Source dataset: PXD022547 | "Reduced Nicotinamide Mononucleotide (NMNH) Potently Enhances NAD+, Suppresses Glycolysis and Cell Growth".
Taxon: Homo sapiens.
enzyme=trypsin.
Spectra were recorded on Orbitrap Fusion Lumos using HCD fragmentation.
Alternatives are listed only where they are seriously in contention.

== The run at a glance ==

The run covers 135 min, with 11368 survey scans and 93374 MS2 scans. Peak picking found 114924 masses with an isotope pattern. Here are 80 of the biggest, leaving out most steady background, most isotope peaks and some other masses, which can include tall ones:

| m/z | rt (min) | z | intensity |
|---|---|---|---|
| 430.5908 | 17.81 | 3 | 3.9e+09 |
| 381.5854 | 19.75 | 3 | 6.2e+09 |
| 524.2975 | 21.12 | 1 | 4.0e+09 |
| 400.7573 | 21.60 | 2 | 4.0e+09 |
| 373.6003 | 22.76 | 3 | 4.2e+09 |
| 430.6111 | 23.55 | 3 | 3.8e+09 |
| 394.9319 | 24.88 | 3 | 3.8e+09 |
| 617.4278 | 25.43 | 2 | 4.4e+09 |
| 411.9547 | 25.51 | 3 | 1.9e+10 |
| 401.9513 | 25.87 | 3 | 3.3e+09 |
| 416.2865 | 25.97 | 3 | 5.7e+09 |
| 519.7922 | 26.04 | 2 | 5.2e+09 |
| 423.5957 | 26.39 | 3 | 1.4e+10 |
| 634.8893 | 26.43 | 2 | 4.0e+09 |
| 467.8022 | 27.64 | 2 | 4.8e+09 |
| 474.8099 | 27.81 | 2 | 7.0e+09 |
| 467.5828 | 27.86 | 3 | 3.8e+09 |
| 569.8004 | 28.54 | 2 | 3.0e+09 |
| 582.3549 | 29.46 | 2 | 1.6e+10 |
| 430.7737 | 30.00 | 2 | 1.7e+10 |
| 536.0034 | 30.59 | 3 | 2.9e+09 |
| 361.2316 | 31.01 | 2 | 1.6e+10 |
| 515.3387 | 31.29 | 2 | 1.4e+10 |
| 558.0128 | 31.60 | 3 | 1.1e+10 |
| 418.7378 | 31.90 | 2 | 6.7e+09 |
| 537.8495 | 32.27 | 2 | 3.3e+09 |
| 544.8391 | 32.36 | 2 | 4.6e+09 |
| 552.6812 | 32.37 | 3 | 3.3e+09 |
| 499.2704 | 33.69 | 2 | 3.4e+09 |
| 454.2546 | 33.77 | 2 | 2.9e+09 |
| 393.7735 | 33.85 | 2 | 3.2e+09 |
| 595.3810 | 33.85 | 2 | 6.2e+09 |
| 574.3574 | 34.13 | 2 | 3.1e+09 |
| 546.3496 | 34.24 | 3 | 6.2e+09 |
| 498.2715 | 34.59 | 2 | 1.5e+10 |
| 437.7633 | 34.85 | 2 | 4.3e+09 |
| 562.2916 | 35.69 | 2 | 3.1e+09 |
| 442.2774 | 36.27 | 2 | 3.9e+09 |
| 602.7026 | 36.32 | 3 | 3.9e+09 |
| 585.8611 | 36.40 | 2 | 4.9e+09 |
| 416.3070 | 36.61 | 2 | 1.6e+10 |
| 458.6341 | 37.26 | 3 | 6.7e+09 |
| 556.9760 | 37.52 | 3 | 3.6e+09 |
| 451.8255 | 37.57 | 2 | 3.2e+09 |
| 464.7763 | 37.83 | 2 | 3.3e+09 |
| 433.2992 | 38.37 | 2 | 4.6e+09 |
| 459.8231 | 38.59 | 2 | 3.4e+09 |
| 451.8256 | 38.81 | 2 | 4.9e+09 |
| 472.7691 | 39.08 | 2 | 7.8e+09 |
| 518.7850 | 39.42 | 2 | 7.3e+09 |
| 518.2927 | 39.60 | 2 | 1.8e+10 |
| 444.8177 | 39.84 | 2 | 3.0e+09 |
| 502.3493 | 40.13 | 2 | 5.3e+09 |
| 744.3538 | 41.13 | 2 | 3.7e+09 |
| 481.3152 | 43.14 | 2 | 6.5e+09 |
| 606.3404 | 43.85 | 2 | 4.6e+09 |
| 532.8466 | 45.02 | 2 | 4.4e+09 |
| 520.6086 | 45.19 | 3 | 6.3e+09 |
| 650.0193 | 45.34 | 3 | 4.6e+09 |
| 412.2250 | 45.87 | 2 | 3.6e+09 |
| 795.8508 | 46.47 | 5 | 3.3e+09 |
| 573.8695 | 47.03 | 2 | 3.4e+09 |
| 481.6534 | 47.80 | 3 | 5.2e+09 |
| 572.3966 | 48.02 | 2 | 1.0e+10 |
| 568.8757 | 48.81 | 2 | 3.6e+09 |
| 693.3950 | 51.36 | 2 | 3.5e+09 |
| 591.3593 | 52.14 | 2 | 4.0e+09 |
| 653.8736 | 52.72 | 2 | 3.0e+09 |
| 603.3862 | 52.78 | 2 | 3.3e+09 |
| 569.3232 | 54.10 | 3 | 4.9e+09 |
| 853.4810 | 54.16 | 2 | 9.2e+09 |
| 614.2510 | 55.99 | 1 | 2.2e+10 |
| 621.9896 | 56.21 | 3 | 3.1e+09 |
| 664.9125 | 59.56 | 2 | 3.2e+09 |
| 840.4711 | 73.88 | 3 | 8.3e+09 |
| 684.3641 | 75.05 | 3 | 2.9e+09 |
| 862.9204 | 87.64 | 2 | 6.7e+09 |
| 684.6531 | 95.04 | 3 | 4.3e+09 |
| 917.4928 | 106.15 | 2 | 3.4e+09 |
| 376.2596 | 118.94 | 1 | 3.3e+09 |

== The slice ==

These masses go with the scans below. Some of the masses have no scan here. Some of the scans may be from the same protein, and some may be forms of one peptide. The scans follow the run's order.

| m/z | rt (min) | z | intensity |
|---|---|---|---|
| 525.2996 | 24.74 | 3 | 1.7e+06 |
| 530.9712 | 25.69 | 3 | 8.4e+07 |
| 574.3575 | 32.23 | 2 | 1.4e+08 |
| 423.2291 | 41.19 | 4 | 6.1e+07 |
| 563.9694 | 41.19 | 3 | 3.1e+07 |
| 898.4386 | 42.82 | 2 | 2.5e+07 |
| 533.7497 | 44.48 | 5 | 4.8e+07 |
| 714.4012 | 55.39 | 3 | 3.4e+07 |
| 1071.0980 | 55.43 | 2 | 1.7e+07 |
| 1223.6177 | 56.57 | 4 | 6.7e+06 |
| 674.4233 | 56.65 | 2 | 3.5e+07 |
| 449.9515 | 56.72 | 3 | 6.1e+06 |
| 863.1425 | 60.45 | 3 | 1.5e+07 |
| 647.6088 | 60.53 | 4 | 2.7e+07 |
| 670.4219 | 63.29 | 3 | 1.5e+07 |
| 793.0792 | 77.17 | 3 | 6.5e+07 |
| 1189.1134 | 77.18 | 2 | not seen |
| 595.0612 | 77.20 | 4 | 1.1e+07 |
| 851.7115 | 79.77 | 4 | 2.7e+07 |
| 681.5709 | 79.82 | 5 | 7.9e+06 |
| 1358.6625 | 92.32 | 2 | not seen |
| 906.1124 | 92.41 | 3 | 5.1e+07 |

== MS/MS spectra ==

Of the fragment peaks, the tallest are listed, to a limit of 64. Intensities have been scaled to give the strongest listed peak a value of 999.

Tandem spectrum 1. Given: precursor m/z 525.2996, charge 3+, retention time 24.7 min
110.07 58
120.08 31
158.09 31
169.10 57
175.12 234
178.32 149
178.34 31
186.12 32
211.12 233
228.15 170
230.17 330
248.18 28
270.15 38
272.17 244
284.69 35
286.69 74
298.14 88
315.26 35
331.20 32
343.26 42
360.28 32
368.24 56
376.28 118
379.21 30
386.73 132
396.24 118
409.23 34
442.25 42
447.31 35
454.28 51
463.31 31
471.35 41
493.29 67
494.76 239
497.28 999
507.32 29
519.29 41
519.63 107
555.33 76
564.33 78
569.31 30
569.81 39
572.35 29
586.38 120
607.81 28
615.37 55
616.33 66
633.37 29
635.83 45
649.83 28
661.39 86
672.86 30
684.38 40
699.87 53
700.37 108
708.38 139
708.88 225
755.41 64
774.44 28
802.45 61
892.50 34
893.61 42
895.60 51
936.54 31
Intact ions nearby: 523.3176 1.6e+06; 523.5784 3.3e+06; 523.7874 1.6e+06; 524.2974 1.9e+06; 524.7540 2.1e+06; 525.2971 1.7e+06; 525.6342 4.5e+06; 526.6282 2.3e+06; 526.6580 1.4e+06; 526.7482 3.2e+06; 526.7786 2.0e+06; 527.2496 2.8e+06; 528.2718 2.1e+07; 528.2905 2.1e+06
Assigned peaks: 230.17 [tag ion], 494.76 [y8²⁺], 175.12 [y1], 386.73 [y6²⁺], 586.38 [b3], 519.63 [precursor-NH3³⁺], 555.33 [y4-NH3], 286.69 [y4²⁺], 755.41 [y6-NH3], 802.45 [b5], 442.25 [y3-NH3], 471.35 [b2], 684.38 [y5-NH3], 284.69 [b3-H2O²⁺], 158.09 [y1-NH3]
Proposed peptides: {"LK(tmt)DSEAELQRR": "firm"}
Source protein: Septin-7 (SEPTIN7, Q16181)

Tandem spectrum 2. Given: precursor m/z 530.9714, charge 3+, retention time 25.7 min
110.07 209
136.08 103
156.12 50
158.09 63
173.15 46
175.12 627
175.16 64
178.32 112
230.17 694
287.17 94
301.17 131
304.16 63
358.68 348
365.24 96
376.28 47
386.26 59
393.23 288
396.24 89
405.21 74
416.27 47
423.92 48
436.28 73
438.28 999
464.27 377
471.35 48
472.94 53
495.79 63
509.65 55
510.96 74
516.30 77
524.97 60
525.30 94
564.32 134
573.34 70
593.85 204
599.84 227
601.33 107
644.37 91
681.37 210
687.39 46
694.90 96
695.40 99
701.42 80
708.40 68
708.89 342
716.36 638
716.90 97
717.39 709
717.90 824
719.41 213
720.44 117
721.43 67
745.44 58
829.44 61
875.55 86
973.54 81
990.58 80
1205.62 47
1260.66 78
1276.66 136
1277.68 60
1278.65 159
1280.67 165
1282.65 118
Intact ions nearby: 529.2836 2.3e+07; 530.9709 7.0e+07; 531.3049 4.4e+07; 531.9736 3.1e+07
Assigned peaks: 438.28 [y5²⁺], 230.17 [tag ion], 716.36 [b4], 175.12 [y1], 464.27 [b2], 358.68 [b4²⁺], 708.89 [b8²⁺], 393.23 [b1], 599.84 [y8²⁺], 110.07 [imm H], 593.85 [b6²⁺], 564.32 [y7²⁺], 301.17 [b3²⁺], 601.33 [b3], 136.08 [imm Y], 365.24 [a1], 525.30 [precursor-NH3³⁺], 644.37 [b7²⁺], 875.55 [y5], 990.58 [y6], 405.21 [y3], 436.28 [a2], 573.34 [a3], 158.09 [y1-NH3], 304.16 [y2], 495.79 [y6²⁺], 829.44 [b5], 524.97 [precursor-H2O³⁺], 745.44 [y4-NH3], 471.35 [internal-LK(tmt)]
Proposed peptides: {"(tmt)-YAHDLK(tmt)TER": "firm"}
Source protein: Formin-binding protein 1-like (FNBP1L, Q5T0N5)

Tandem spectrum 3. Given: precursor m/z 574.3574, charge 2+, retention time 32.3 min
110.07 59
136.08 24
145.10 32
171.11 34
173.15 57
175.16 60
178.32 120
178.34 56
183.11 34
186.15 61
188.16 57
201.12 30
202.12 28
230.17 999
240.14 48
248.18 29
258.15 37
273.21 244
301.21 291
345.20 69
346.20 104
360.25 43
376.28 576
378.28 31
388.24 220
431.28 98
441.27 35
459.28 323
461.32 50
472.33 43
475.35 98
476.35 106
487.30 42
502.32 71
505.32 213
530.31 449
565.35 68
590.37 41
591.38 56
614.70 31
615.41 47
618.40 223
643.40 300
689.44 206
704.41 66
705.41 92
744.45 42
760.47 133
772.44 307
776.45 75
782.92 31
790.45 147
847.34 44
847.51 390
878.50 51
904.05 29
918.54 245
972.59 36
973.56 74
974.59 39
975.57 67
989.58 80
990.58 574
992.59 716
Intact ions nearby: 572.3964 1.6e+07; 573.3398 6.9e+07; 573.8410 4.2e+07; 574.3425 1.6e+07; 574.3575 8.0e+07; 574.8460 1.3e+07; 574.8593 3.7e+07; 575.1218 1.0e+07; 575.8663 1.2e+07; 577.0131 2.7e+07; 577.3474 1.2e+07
Assigned peaks: 230.17 [tag ion], 376.28 [y1], 530.31 [b4], 847.51 [y6], 459.28 [b3], 772.44 [b6], 643.40 [b5], 301.21 [b1], 273.21 [a1], 618.40 [y3], 388.24 [b2], 505.32 [y2], 689.44 [y4], 760.47 [y5], 431.28 [a3], 502.32 [a4], 565.35 [precursor-H2O²⁺], 615.41 [a5], 360.25 [a2], 744.45 [a6]
Proposed peptides: {"(tmt)-ASAALEK(tmt)": "firm"}
Source protein: RAB7A-interacting MON1-CCZ1 complex subunit 1 (RIMOC1, A6NDU8)

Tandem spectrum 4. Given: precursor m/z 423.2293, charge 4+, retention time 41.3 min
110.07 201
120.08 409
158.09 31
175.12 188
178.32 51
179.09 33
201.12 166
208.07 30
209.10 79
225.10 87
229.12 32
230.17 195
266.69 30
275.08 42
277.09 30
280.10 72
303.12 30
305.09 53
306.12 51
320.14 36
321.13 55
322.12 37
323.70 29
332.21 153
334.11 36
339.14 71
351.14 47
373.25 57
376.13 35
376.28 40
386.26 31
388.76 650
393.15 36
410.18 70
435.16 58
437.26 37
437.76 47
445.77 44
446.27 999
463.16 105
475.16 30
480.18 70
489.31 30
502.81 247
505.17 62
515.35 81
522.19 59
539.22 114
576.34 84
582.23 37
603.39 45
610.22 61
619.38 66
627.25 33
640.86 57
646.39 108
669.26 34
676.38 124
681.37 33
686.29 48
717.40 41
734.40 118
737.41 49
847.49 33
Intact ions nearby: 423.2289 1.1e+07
Assigned peaks: 446.27 [y5²⁺], 388.76 [y4²⁺], 120.08 [imm F], 502.81 [y6²⁺], 110.07 [imm H], 230.17 [tag ion], 175.12 [y1], 201.12 [internal-LD-CO], 332.21 [y3²⁺], 676.38 [y9²⁺], 539.22 [b5], 646.39 [y3-NH3], 225.10 [internal-SH], 576.34 [y7²⁺], 515.35 [y2-NH3], 209.10 [internal-HA], 339.14 [b3], 410.18 [b4], 522.19 [b5-NH3], 640.86 [y8²⁺], 321.13 [b3-H2O], 686.29 [b6], 437.76 [y5-NH3²⁺], 437.26 [y5-H2O²⁺], 322.12 [b3-NH3], 393.15 [b4-NH3], 669.26 [b6-NH3], 229.12 [internal-LD], 158.09 [y1-NH3], 266.69 [y2²⁺], 489.31 [internal-MK(tmt)], 323.70 [y3-NH3²⁺]
Proposed peptides: {"NSHAEFLDIMK(tmt)R": "firm"}
Source protein: Deoxyribonuclease TATDN1 (TATDN1, Q6P1N9)

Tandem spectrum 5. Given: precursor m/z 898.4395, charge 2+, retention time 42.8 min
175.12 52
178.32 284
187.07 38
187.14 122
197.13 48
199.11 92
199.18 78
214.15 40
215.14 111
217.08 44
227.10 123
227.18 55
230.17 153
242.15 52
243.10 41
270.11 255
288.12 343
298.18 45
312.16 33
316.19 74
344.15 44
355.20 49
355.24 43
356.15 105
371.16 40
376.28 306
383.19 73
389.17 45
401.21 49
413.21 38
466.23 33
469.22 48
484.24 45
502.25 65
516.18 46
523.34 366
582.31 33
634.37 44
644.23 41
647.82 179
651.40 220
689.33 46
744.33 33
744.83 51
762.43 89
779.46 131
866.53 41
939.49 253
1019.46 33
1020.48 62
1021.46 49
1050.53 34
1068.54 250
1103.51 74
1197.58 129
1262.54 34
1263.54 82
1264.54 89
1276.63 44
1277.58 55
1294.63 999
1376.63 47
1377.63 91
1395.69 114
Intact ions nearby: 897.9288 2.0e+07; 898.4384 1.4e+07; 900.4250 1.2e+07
Assigned peaks: 1294.63 [y8], 523.34 [y2], 288.12 [b3], 376.28 [y1], 270.11 [b3-H2O], 939.49 [y5], 1068.54 [y6], 651.40 [y3], 647.82 [y8²⁺], 230.17 [tag ion], 779.46 [y4], 1197.58 [y7], 227.10 [internal-PE], 187.14 [internal-TL-CO], 1395.69 [y9], 215.14 [internal-TL], 356.15 [internal-PEE], 199.11 [internal-TP], 762.43 [y4-NH3], 316.19 [internal-TLT], 383.19 [b4-H2O], 502.25 [b5], 401.21 [b4], 197.13 [internal-TL-H2O], 516.18 [internal-PEEC(cam)], 484.24 [b5-H2O], 298.18 [internal-TLT-H2O], 217.08 [internal-DT], 634.37 [y3-NH3], 644.23 [internal-PEEC(cam)Q], 187.07 [b2], 1050.53 [y6-H2O]
Proposed peptides: {"ADTLTPEEC(cam)QQFK(tmt)": "firm"}
Source protein: Septin-7 (SEPTIN7, Q16181)

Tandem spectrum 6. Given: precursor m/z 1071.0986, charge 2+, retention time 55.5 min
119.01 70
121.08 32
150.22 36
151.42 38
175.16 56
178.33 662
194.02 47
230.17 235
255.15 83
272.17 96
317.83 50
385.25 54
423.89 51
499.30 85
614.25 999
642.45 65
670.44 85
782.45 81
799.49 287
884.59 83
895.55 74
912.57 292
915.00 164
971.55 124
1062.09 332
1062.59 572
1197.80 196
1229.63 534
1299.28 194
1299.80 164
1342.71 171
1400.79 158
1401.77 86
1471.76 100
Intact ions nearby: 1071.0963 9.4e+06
Assigned peaks: 1062.59 [precursor-NH3²⁺], 1229.63 [y11], 1062.09 [precursor-H2O²⁺], 912.57 [b6], 799.49 [b5], 230.17 [tag ion], 1342.71 [y12], 915.00 [y14²⁺], 971.55 [y15²⁺], 1471.76 [y13], 272.17 [y2], 499.30 [y4], 670.44 [b4], 255.15 [y2-NH3], 782.45 [b5-NH3], 895.55 [b6-NH3], 642.45 [a4], 385.25 [y3]
Proposed peptides: {"QAIK(tmt)ELPQFATGENLPR": "firm"}
Source protein: Apoptosis inhibitor 5 (API5, Q9BZZ5)

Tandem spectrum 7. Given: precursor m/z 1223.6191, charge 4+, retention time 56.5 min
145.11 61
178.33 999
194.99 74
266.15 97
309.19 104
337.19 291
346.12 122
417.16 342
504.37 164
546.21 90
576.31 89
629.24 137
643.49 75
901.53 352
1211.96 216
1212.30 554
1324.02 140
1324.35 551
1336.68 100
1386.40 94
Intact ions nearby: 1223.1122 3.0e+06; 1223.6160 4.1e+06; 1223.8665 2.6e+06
Assigned peaks: no assignments
Proposed peptides: no peptide assigned

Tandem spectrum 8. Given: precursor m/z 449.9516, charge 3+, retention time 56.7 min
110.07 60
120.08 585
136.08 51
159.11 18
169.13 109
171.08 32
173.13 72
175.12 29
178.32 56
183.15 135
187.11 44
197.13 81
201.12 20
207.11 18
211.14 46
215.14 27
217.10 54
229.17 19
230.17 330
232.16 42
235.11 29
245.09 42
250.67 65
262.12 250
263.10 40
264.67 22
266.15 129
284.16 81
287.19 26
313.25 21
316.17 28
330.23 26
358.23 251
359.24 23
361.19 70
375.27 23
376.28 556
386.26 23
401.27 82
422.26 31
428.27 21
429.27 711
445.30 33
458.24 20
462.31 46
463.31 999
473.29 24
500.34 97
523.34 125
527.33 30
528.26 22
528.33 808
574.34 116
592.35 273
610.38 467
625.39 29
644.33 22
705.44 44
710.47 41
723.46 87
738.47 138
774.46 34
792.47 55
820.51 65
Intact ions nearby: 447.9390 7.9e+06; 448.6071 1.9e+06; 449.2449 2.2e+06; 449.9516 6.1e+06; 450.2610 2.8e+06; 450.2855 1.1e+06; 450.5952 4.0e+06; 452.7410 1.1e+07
Assigned peaks: 463.31 [y2], 528.33 [b3], 429.27 [b2], 120.08 [imm F], 376.28 [y1], 610.38 [y3], 230.17 [tag ion], 358.23 [b1], 738.47 [b5], 183.15 [internal-PL-CO], 169.13 [internal-VP-CO], 500.34 [a3], 723.46 [y4], 401.27 [a2], 197.13 [internal-VP], 820.51 [y5], 217.10 [internal-FS-H2O], 211.14 [internal-PL], 232.16 [y2²⁺], 445.30 [y2-H2O], 235.11 [internal-FS], 625.39 [b4], 330.23 [a1], 207.11 [internal-FS-CO]
Proposed peptides: {"(tmt)-QAVPLFSK(tmt)": "firm"}
Source protein: Apoptosis inhibitor 5 (API5, Q9BZZ5)

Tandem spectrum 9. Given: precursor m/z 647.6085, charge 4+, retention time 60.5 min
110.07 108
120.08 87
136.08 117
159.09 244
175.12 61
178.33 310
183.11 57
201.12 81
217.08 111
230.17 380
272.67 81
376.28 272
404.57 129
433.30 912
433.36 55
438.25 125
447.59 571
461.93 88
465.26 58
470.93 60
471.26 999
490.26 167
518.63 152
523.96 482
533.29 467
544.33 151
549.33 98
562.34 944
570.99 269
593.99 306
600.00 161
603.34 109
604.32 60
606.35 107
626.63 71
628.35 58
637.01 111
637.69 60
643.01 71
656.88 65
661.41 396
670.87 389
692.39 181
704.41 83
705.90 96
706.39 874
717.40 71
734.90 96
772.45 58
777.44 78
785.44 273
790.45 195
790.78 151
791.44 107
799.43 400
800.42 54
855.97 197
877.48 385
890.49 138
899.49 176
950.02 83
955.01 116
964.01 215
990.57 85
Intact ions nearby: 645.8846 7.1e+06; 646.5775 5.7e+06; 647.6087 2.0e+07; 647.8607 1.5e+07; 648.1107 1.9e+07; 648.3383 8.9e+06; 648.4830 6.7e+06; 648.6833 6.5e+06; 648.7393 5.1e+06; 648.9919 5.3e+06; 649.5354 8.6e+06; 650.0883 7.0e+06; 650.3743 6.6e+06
Assigned peaks: 471.26 [b8³⁺], 562.34 [y3], 433.30 [y2], 706.39 [b8²⁺], 447.59 [b7³⁺], 533.29 [b9³⁺], 799.43 [b9²⁺], 661.41 [y4], 670.87 [b7²⁺], 877.48 [y6], 230.17 [tag ion], 376.28 [y1], 570.99 [b10³⁺], 159.09 [imm W], 964.01 [b12²⁺], 855.97 [b10²⁺], 790.45 [y5], 899.49 [b11²⁺], 490.26 [b2], 600.00 [b11³⁺], 544.33 [y3-H2O], 890.49 [b11-H2O²⁺], 404.57 [b6³⁺], 955.01 [b12-H2O²⁺], 217.08 [internal-SE], 603.34 [b3], 110.07 [imm H], 606.35 [b6²⁺], 549.33 [b5²⁺], 990.57 [y7], 201.12 [internal-LS], 272.67 [y3-H2O²⁺], 643.01 [b12³⁺], 772.45 [y5-H2O], 183.11 [internal-LS-H2O]
Proposed peptides: {"(tmt)-MEIHK(tmt)NEAWLSEVEGK(tmt)": "firm"}
Source protein: Formin-binding protein 1-like (FNBP1L, Q5T0N5)

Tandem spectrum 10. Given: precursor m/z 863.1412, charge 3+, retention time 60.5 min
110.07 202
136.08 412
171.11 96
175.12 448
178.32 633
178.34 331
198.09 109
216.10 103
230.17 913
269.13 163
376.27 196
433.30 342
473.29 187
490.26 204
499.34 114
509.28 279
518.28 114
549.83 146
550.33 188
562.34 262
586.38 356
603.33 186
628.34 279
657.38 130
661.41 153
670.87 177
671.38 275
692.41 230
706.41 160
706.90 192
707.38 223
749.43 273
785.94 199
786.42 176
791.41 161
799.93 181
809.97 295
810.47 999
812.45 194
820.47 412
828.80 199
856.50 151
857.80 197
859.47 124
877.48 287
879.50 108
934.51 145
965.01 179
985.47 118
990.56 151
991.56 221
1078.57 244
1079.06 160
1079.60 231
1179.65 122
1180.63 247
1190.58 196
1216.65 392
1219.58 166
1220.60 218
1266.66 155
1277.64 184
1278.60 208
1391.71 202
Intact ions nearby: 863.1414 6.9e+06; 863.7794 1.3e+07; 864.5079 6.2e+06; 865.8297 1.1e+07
Same neutral mass as scan 9, at another charge and at about the same time. Shared peaks include scan 9's b3, b7²⁺, y1, y2, y3, y4, y6 and y7.
Assigned peaks: 230.17 [tag ion], 433.30 [y2], 877.48 [y6], 671.38 [b7²⁺ iso1], 562.34 [y3], 490.26 [b2], 110.07 [imm H], 376.27 [y1], 603.33 [b3], 670.87 [b7²⁺], 661.41 [y4], 990.56 [y7], 859.47 [y6-H2O]
Proposed peptides: {"(tmt)-MEIHK(tmt)NEAWLSEVEGK(tmt)": "good"}
Source protein: Formin-binding protein 1-like (FNBP1L, Q5T0N5)

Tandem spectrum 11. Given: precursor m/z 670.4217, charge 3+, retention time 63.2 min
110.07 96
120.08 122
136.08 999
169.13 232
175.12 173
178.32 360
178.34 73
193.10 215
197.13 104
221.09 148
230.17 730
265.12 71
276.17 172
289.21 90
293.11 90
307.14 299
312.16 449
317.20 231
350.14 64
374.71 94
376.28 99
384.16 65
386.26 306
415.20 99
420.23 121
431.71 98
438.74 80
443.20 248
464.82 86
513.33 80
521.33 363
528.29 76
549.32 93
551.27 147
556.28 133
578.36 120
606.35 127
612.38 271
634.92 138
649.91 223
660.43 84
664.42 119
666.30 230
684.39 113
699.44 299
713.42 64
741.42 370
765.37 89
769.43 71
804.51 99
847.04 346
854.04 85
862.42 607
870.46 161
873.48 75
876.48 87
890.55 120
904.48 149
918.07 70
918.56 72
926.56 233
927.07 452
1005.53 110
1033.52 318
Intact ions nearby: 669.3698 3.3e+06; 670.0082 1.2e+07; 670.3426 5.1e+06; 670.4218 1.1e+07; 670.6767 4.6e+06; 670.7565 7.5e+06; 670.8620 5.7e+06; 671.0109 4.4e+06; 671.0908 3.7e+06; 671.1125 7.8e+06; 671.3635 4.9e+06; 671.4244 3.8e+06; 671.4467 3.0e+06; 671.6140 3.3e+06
Assigned peaks: 230.17 [tag ion], 741.42 [b5], 847.04 [y13²⁺], 386.26 [a2], 699.44 [b9²⁺], 612.38 [b4], 317.20 [b1], 649.91 [b8²⁺], 175.12 [y1], 634.92 [y9²⁺], 664.42 [precursor-H2O³⁺], 804.51 [b11²⁺], 289.21 [a1], 854.04 [b12²⁺], 513.33 [b3], 918.07 [b13²⁺]
Proposed peptides: {"(tmt)-SPVVELSK(tmt)VPLVQR": "firm"}
Source protein: Beta-adrenergic receptor kinase 1 (GRK2, P25098)

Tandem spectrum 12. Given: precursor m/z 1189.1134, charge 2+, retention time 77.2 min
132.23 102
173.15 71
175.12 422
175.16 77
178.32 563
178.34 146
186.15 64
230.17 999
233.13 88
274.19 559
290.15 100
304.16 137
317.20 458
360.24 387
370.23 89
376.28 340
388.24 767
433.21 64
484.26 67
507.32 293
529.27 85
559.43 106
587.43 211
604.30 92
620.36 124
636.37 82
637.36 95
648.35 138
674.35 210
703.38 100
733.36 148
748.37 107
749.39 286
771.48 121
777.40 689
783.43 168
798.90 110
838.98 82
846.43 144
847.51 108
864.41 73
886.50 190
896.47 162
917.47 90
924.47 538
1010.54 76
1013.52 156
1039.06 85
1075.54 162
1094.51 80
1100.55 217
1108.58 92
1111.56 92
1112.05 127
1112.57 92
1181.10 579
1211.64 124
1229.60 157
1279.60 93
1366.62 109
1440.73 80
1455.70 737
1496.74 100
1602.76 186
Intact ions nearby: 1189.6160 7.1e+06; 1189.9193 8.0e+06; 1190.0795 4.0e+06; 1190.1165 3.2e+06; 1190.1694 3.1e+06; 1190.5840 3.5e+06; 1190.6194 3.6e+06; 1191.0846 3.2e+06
Assigned peaks: 230.17 [tag ion], 376.28 [y1], 507.32 [y2], 587.43 [b1], 783.43 [y4], 847.51 [b3], 748.37 [b8²⁺], 559.43 [a1], 636.37 [y3]
Proposed peptides: {"(tmt)-K(tmt)MEMEMEQVFEMK(tmt)": "good"}
Source protein: Septin-7 (SEPTIN7, Q16181)

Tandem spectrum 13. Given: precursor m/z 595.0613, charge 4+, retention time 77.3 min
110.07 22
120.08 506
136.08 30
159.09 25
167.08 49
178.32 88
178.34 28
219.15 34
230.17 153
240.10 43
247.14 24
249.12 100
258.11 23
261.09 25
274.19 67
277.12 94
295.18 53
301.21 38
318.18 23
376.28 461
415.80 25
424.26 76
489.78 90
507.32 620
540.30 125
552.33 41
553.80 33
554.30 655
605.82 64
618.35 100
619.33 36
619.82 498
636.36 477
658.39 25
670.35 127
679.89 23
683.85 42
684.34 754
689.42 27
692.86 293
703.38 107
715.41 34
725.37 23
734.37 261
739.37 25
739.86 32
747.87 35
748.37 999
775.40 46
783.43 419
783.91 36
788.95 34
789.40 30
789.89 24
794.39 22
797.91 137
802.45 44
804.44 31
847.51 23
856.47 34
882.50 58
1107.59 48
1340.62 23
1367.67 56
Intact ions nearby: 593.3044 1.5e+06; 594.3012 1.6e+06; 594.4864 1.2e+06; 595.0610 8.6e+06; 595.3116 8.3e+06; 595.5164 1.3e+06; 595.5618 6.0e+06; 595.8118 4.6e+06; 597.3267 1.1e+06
The same neutral mass as scan 12, at another charge and at about the same time. Shared peaks include scan 12's b3, b8²⁺, y1, y2, y3 and y4.
Assigned peaks: 748.37 [b8²⁺], 684.34 [b7²⁺], 554.30 [b5²⁺], 507.32 [y2], 120.08 [imm F], 619.82 [b6²⁺], 636.36 [y3], 376.28 [y1], 783.43 [y4], 230.17 [tag ion], 797.91 [b9²⁺], 249.12 [internal-FE-CO], 618.35 [y3-H2O], 277.12 [internal-FE], 489.78 [b4²⁺], 424.26 [b3²⁺], 882.50 [y5], 1367.67 [b7], 1107.59 [b5], 240.10 [internal-EQ-H2O], 619.33 [y3-NH3], 219.15 [internal-VF-CO], 739.86 [b8-NH3²⁺], 739.37 [b8-H2O²⁺], 261.09 [internal-ME], 247.14 [internal-VF], 258.11 [internal-EQ], 847.51 [b3]
Proposed peptides: {"(tmt)-K(tmt)MEMEMEQVFEMK(tmt)": "firm"}
Source protein: Septin-7 (SEPTIN7, Q16181)

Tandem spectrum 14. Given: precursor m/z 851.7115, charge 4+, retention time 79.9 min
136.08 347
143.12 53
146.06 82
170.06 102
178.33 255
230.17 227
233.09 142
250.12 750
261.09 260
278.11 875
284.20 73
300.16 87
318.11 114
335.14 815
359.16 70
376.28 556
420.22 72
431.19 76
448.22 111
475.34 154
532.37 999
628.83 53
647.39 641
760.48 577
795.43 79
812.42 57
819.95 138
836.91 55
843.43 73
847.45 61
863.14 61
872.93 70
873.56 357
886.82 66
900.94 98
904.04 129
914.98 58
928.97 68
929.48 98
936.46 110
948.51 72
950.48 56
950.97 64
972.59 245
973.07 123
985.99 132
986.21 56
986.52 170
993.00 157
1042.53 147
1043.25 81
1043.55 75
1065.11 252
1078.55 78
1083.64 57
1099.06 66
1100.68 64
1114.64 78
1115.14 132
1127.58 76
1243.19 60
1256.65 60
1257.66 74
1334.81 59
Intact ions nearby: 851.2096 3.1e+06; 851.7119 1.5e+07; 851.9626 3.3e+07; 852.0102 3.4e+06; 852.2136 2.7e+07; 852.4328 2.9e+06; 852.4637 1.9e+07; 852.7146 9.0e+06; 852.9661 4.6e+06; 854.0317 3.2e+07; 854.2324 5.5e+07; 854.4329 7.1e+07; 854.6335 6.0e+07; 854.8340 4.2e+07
Assigned peaks: 532.37 [y3], 278.11 [b2], 335.14 [b3], 250.12 [a2], 647.39 [y4], 760.48 [y5], 376.28 [y1], 873.56 [y6], 136.08 [imm Y], 261.09 [b2-NH3], 1065.11 [y15²⁺], 230.17 [tag ion], 475.34 [y2], 1115.14 [y16²⁺ iso1], 904.04 [y12²⁺], 318.11 [b3-NH3], 448.22 [b4], 300.16 [internal-LAD], 1114.64 [y16²⁺], 431.19 [b4-NH3], 284.20 [internal-GIL], 420.22 [a4], 948.51 [y22³⁺], 359.16 [internal-TEQ], 1100.68 [y8], 847.45 [precursor-NH3⁴⁺], 1243.19 [y18²⁺], 986.21 [y23³⁺]
Proposed peptides: {"NYGILADATEQVGQHK(tmt)DAYQVILDGVK(tmt)": "firm"}
Source protein: Apoptosis inhibitor 5 (API5, Q9BZZ5)

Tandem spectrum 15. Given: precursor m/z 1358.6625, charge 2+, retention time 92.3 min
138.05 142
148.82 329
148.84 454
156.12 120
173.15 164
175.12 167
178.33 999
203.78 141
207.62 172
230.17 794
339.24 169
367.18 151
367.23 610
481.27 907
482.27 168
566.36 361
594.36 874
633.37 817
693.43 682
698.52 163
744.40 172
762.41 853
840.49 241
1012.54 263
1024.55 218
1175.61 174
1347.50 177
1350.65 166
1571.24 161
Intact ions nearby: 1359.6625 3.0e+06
Assigned peaks: 481.27 [b2], 594.36 [b3], 762.41 [y6], 633.37 [y5], 230.17 [tag ion], 693.43 [b4], 367.23 [b1], 566.36 [a3], 1012.54 [b7], 840.49 [b5], 1175.61 [b8], 744.40 [y6-H2O], 339.24 [a1], 175.12 [y1]
Proposed peptides: {"(tmt)-HNIVFGDYTWTEFDEPFLTR": "firm"}
Source protein: Pachytene checkpoint protein 2 homolog (TRIP13, Q15645)

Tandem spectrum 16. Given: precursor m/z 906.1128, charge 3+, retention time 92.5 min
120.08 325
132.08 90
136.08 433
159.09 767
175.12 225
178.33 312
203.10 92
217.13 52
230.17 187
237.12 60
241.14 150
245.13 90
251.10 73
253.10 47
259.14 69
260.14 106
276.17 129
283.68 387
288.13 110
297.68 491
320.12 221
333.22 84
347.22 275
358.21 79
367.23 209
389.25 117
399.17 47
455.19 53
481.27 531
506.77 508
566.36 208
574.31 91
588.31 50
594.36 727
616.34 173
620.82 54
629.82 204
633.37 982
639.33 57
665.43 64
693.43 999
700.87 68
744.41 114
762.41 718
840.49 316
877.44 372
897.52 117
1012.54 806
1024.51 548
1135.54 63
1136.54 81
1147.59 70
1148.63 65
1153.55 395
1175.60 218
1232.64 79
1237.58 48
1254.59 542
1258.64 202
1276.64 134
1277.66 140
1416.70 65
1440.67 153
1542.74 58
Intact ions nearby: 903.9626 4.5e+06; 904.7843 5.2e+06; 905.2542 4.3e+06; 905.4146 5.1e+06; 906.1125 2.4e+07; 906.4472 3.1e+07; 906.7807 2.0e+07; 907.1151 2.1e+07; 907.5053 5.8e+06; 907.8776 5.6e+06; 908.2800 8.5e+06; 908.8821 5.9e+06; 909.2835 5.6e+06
The same neutral mass as scan 15, at another charge and at about the same time. The peaks in common include scan 15's b3, b4, b5, b7, b8, y1, y5 and y6.
Assigned peaks: 693.43 [b4], 633.37 [y5], 1012.54 [b7], 159.09 [imm W], 594.36 [b3], 762.41 [y6], 1024.51 [y8], 1254.59 [y10], 481.27 [b2], 506.77 [b7²⁺], 297.68 [b3²⁺], 136.08 [imm Y], 1153.55 [y9], 877.44 [y7], 120.08 [imm F], 840.49 [b5], 347.22 [b4²⁺], 175.12 [y1], 320.12 [internal-FGD], 1175.60 [b8], 367.23 [b1], 566.36 [a3], 629.82 [b9-H2O²⁺], 1258.64 [b9-H2O], 230.17 [tag ion], 616.34 [y5-NH3], 1440.67 [y11], 241.14 [b2²⁺], 276.17 [y2], 897.52 [b6], 389.25 [y3], 744.41 [y6-H2O], 288.13 [internal-TW], 260.14 [internal-TW-CO], 245.13 [internal-PF], 1136.54 [y9-H2O iso1], 358.21 [internal-PFL], 259.14 [y2-NH3], 665.43 [a4], 1135.54 [y9-H2O], 217.13 [internal-PF-CO], 1237.58 [y10-NH3]
Proposed peptides: {"(tmt)-HNIVFGDYTWTEFDEPFLTR": "firm"}
Source protein: Pachytene checkpoint protein 2 homolog (TRIP13, Q15645)

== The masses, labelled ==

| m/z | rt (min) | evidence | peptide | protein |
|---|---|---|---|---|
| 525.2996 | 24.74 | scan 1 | LK(tmt)DSEAELQRR | SEPTIN7 |
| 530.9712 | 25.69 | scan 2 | (tmt)-YAHDLK(tmt)TER | FNBP1L |
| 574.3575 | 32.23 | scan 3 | (tmt)-ASAALEK(tmt) | RIMOC1 |
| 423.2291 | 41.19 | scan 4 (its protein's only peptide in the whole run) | NSHAEFLDIMK(tmt)R | TATDN1 (rests on one peptide) |
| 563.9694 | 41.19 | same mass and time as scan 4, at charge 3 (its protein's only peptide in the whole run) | NSHAEFLDIMK(tmt)R | TATDN1 (rests on one peptide) |
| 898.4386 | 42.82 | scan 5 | ADTLTPEEC(cam)QQFK(tmt) | SEPTIN7 |
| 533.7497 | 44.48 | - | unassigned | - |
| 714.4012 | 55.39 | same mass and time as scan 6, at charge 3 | QAIK(tmt)ELPQFATGENLPR | API5 |
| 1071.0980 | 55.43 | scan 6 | QAIK(tmt)ELPQFATGENLPR | API5 |
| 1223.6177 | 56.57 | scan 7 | unassigned | - |
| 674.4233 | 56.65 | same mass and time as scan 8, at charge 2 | (tmt)-QAVPLFSK(tmt) | API5 |
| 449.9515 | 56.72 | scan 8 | (tmt)-QAVPLFSK(tmt) | API5 |
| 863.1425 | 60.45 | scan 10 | (tmt)-MEIHK(tmt)NEAWLSEVEGK(tmt) | FNBP1L |
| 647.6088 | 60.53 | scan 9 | (tmt)-MEIHK(tmt)NEAWLSEVEGK(tmt) | FNBP1L |
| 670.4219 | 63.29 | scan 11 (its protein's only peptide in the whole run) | (tmt)-SPVVELSK(tmt)VPLVQR | GRK2 (rests on one peptide) |
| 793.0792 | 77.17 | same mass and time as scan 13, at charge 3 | (tmt)-K(tmt)MEMEMEQVFEMK(tmt) | SEPTIN7 |
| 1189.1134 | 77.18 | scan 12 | (tmt)-K(tmt)MEMEMEQVFEMK(tmt) | SEPTIN7 |
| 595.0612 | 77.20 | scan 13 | (tmt)-K(tmt)MEMEMEQVFEMK(tmt) | SEPTIN7 |
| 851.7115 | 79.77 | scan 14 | NYGILADATEQVGQHK(tmt)DAYQVILDGVK(tmt) | API5 |
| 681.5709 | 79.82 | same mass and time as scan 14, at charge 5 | NYGILADATEQVGQHK(tmt)DAYQVILDGVK(tmt) | API5 |
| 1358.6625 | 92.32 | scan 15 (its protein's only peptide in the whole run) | (tmt)-HNIVFGDYTWTEFDEPFLTR | TRIP13 (rests on one peptide) |
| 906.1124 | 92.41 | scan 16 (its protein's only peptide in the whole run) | (tmt)-HNIVFGDYTWTEFDEPFLTR | TRIP13 (rests on one peptide) |

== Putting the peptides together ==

- Scans 1, 5, 12 and 13: 3 peptides of Septin-7 (SEPTIN7, Q16181). These scans cover residues 196-208, 352-364 and 372-382 of its 437 residues.
- Scans 2, 9 and 10: 2 peptides of Formin-binding protein 1-like (FNBP1L, Q5T0N5). These scans cover residues 104-112 and 463-478 of its 605 residues.
- Scans 6, 8 and 14: 3 peptides of Apoptosis inhibitor 5 (API5, Q9BZZ5). These scans cover residues 10-36, 81-97 and 244-251 of its 524 residues.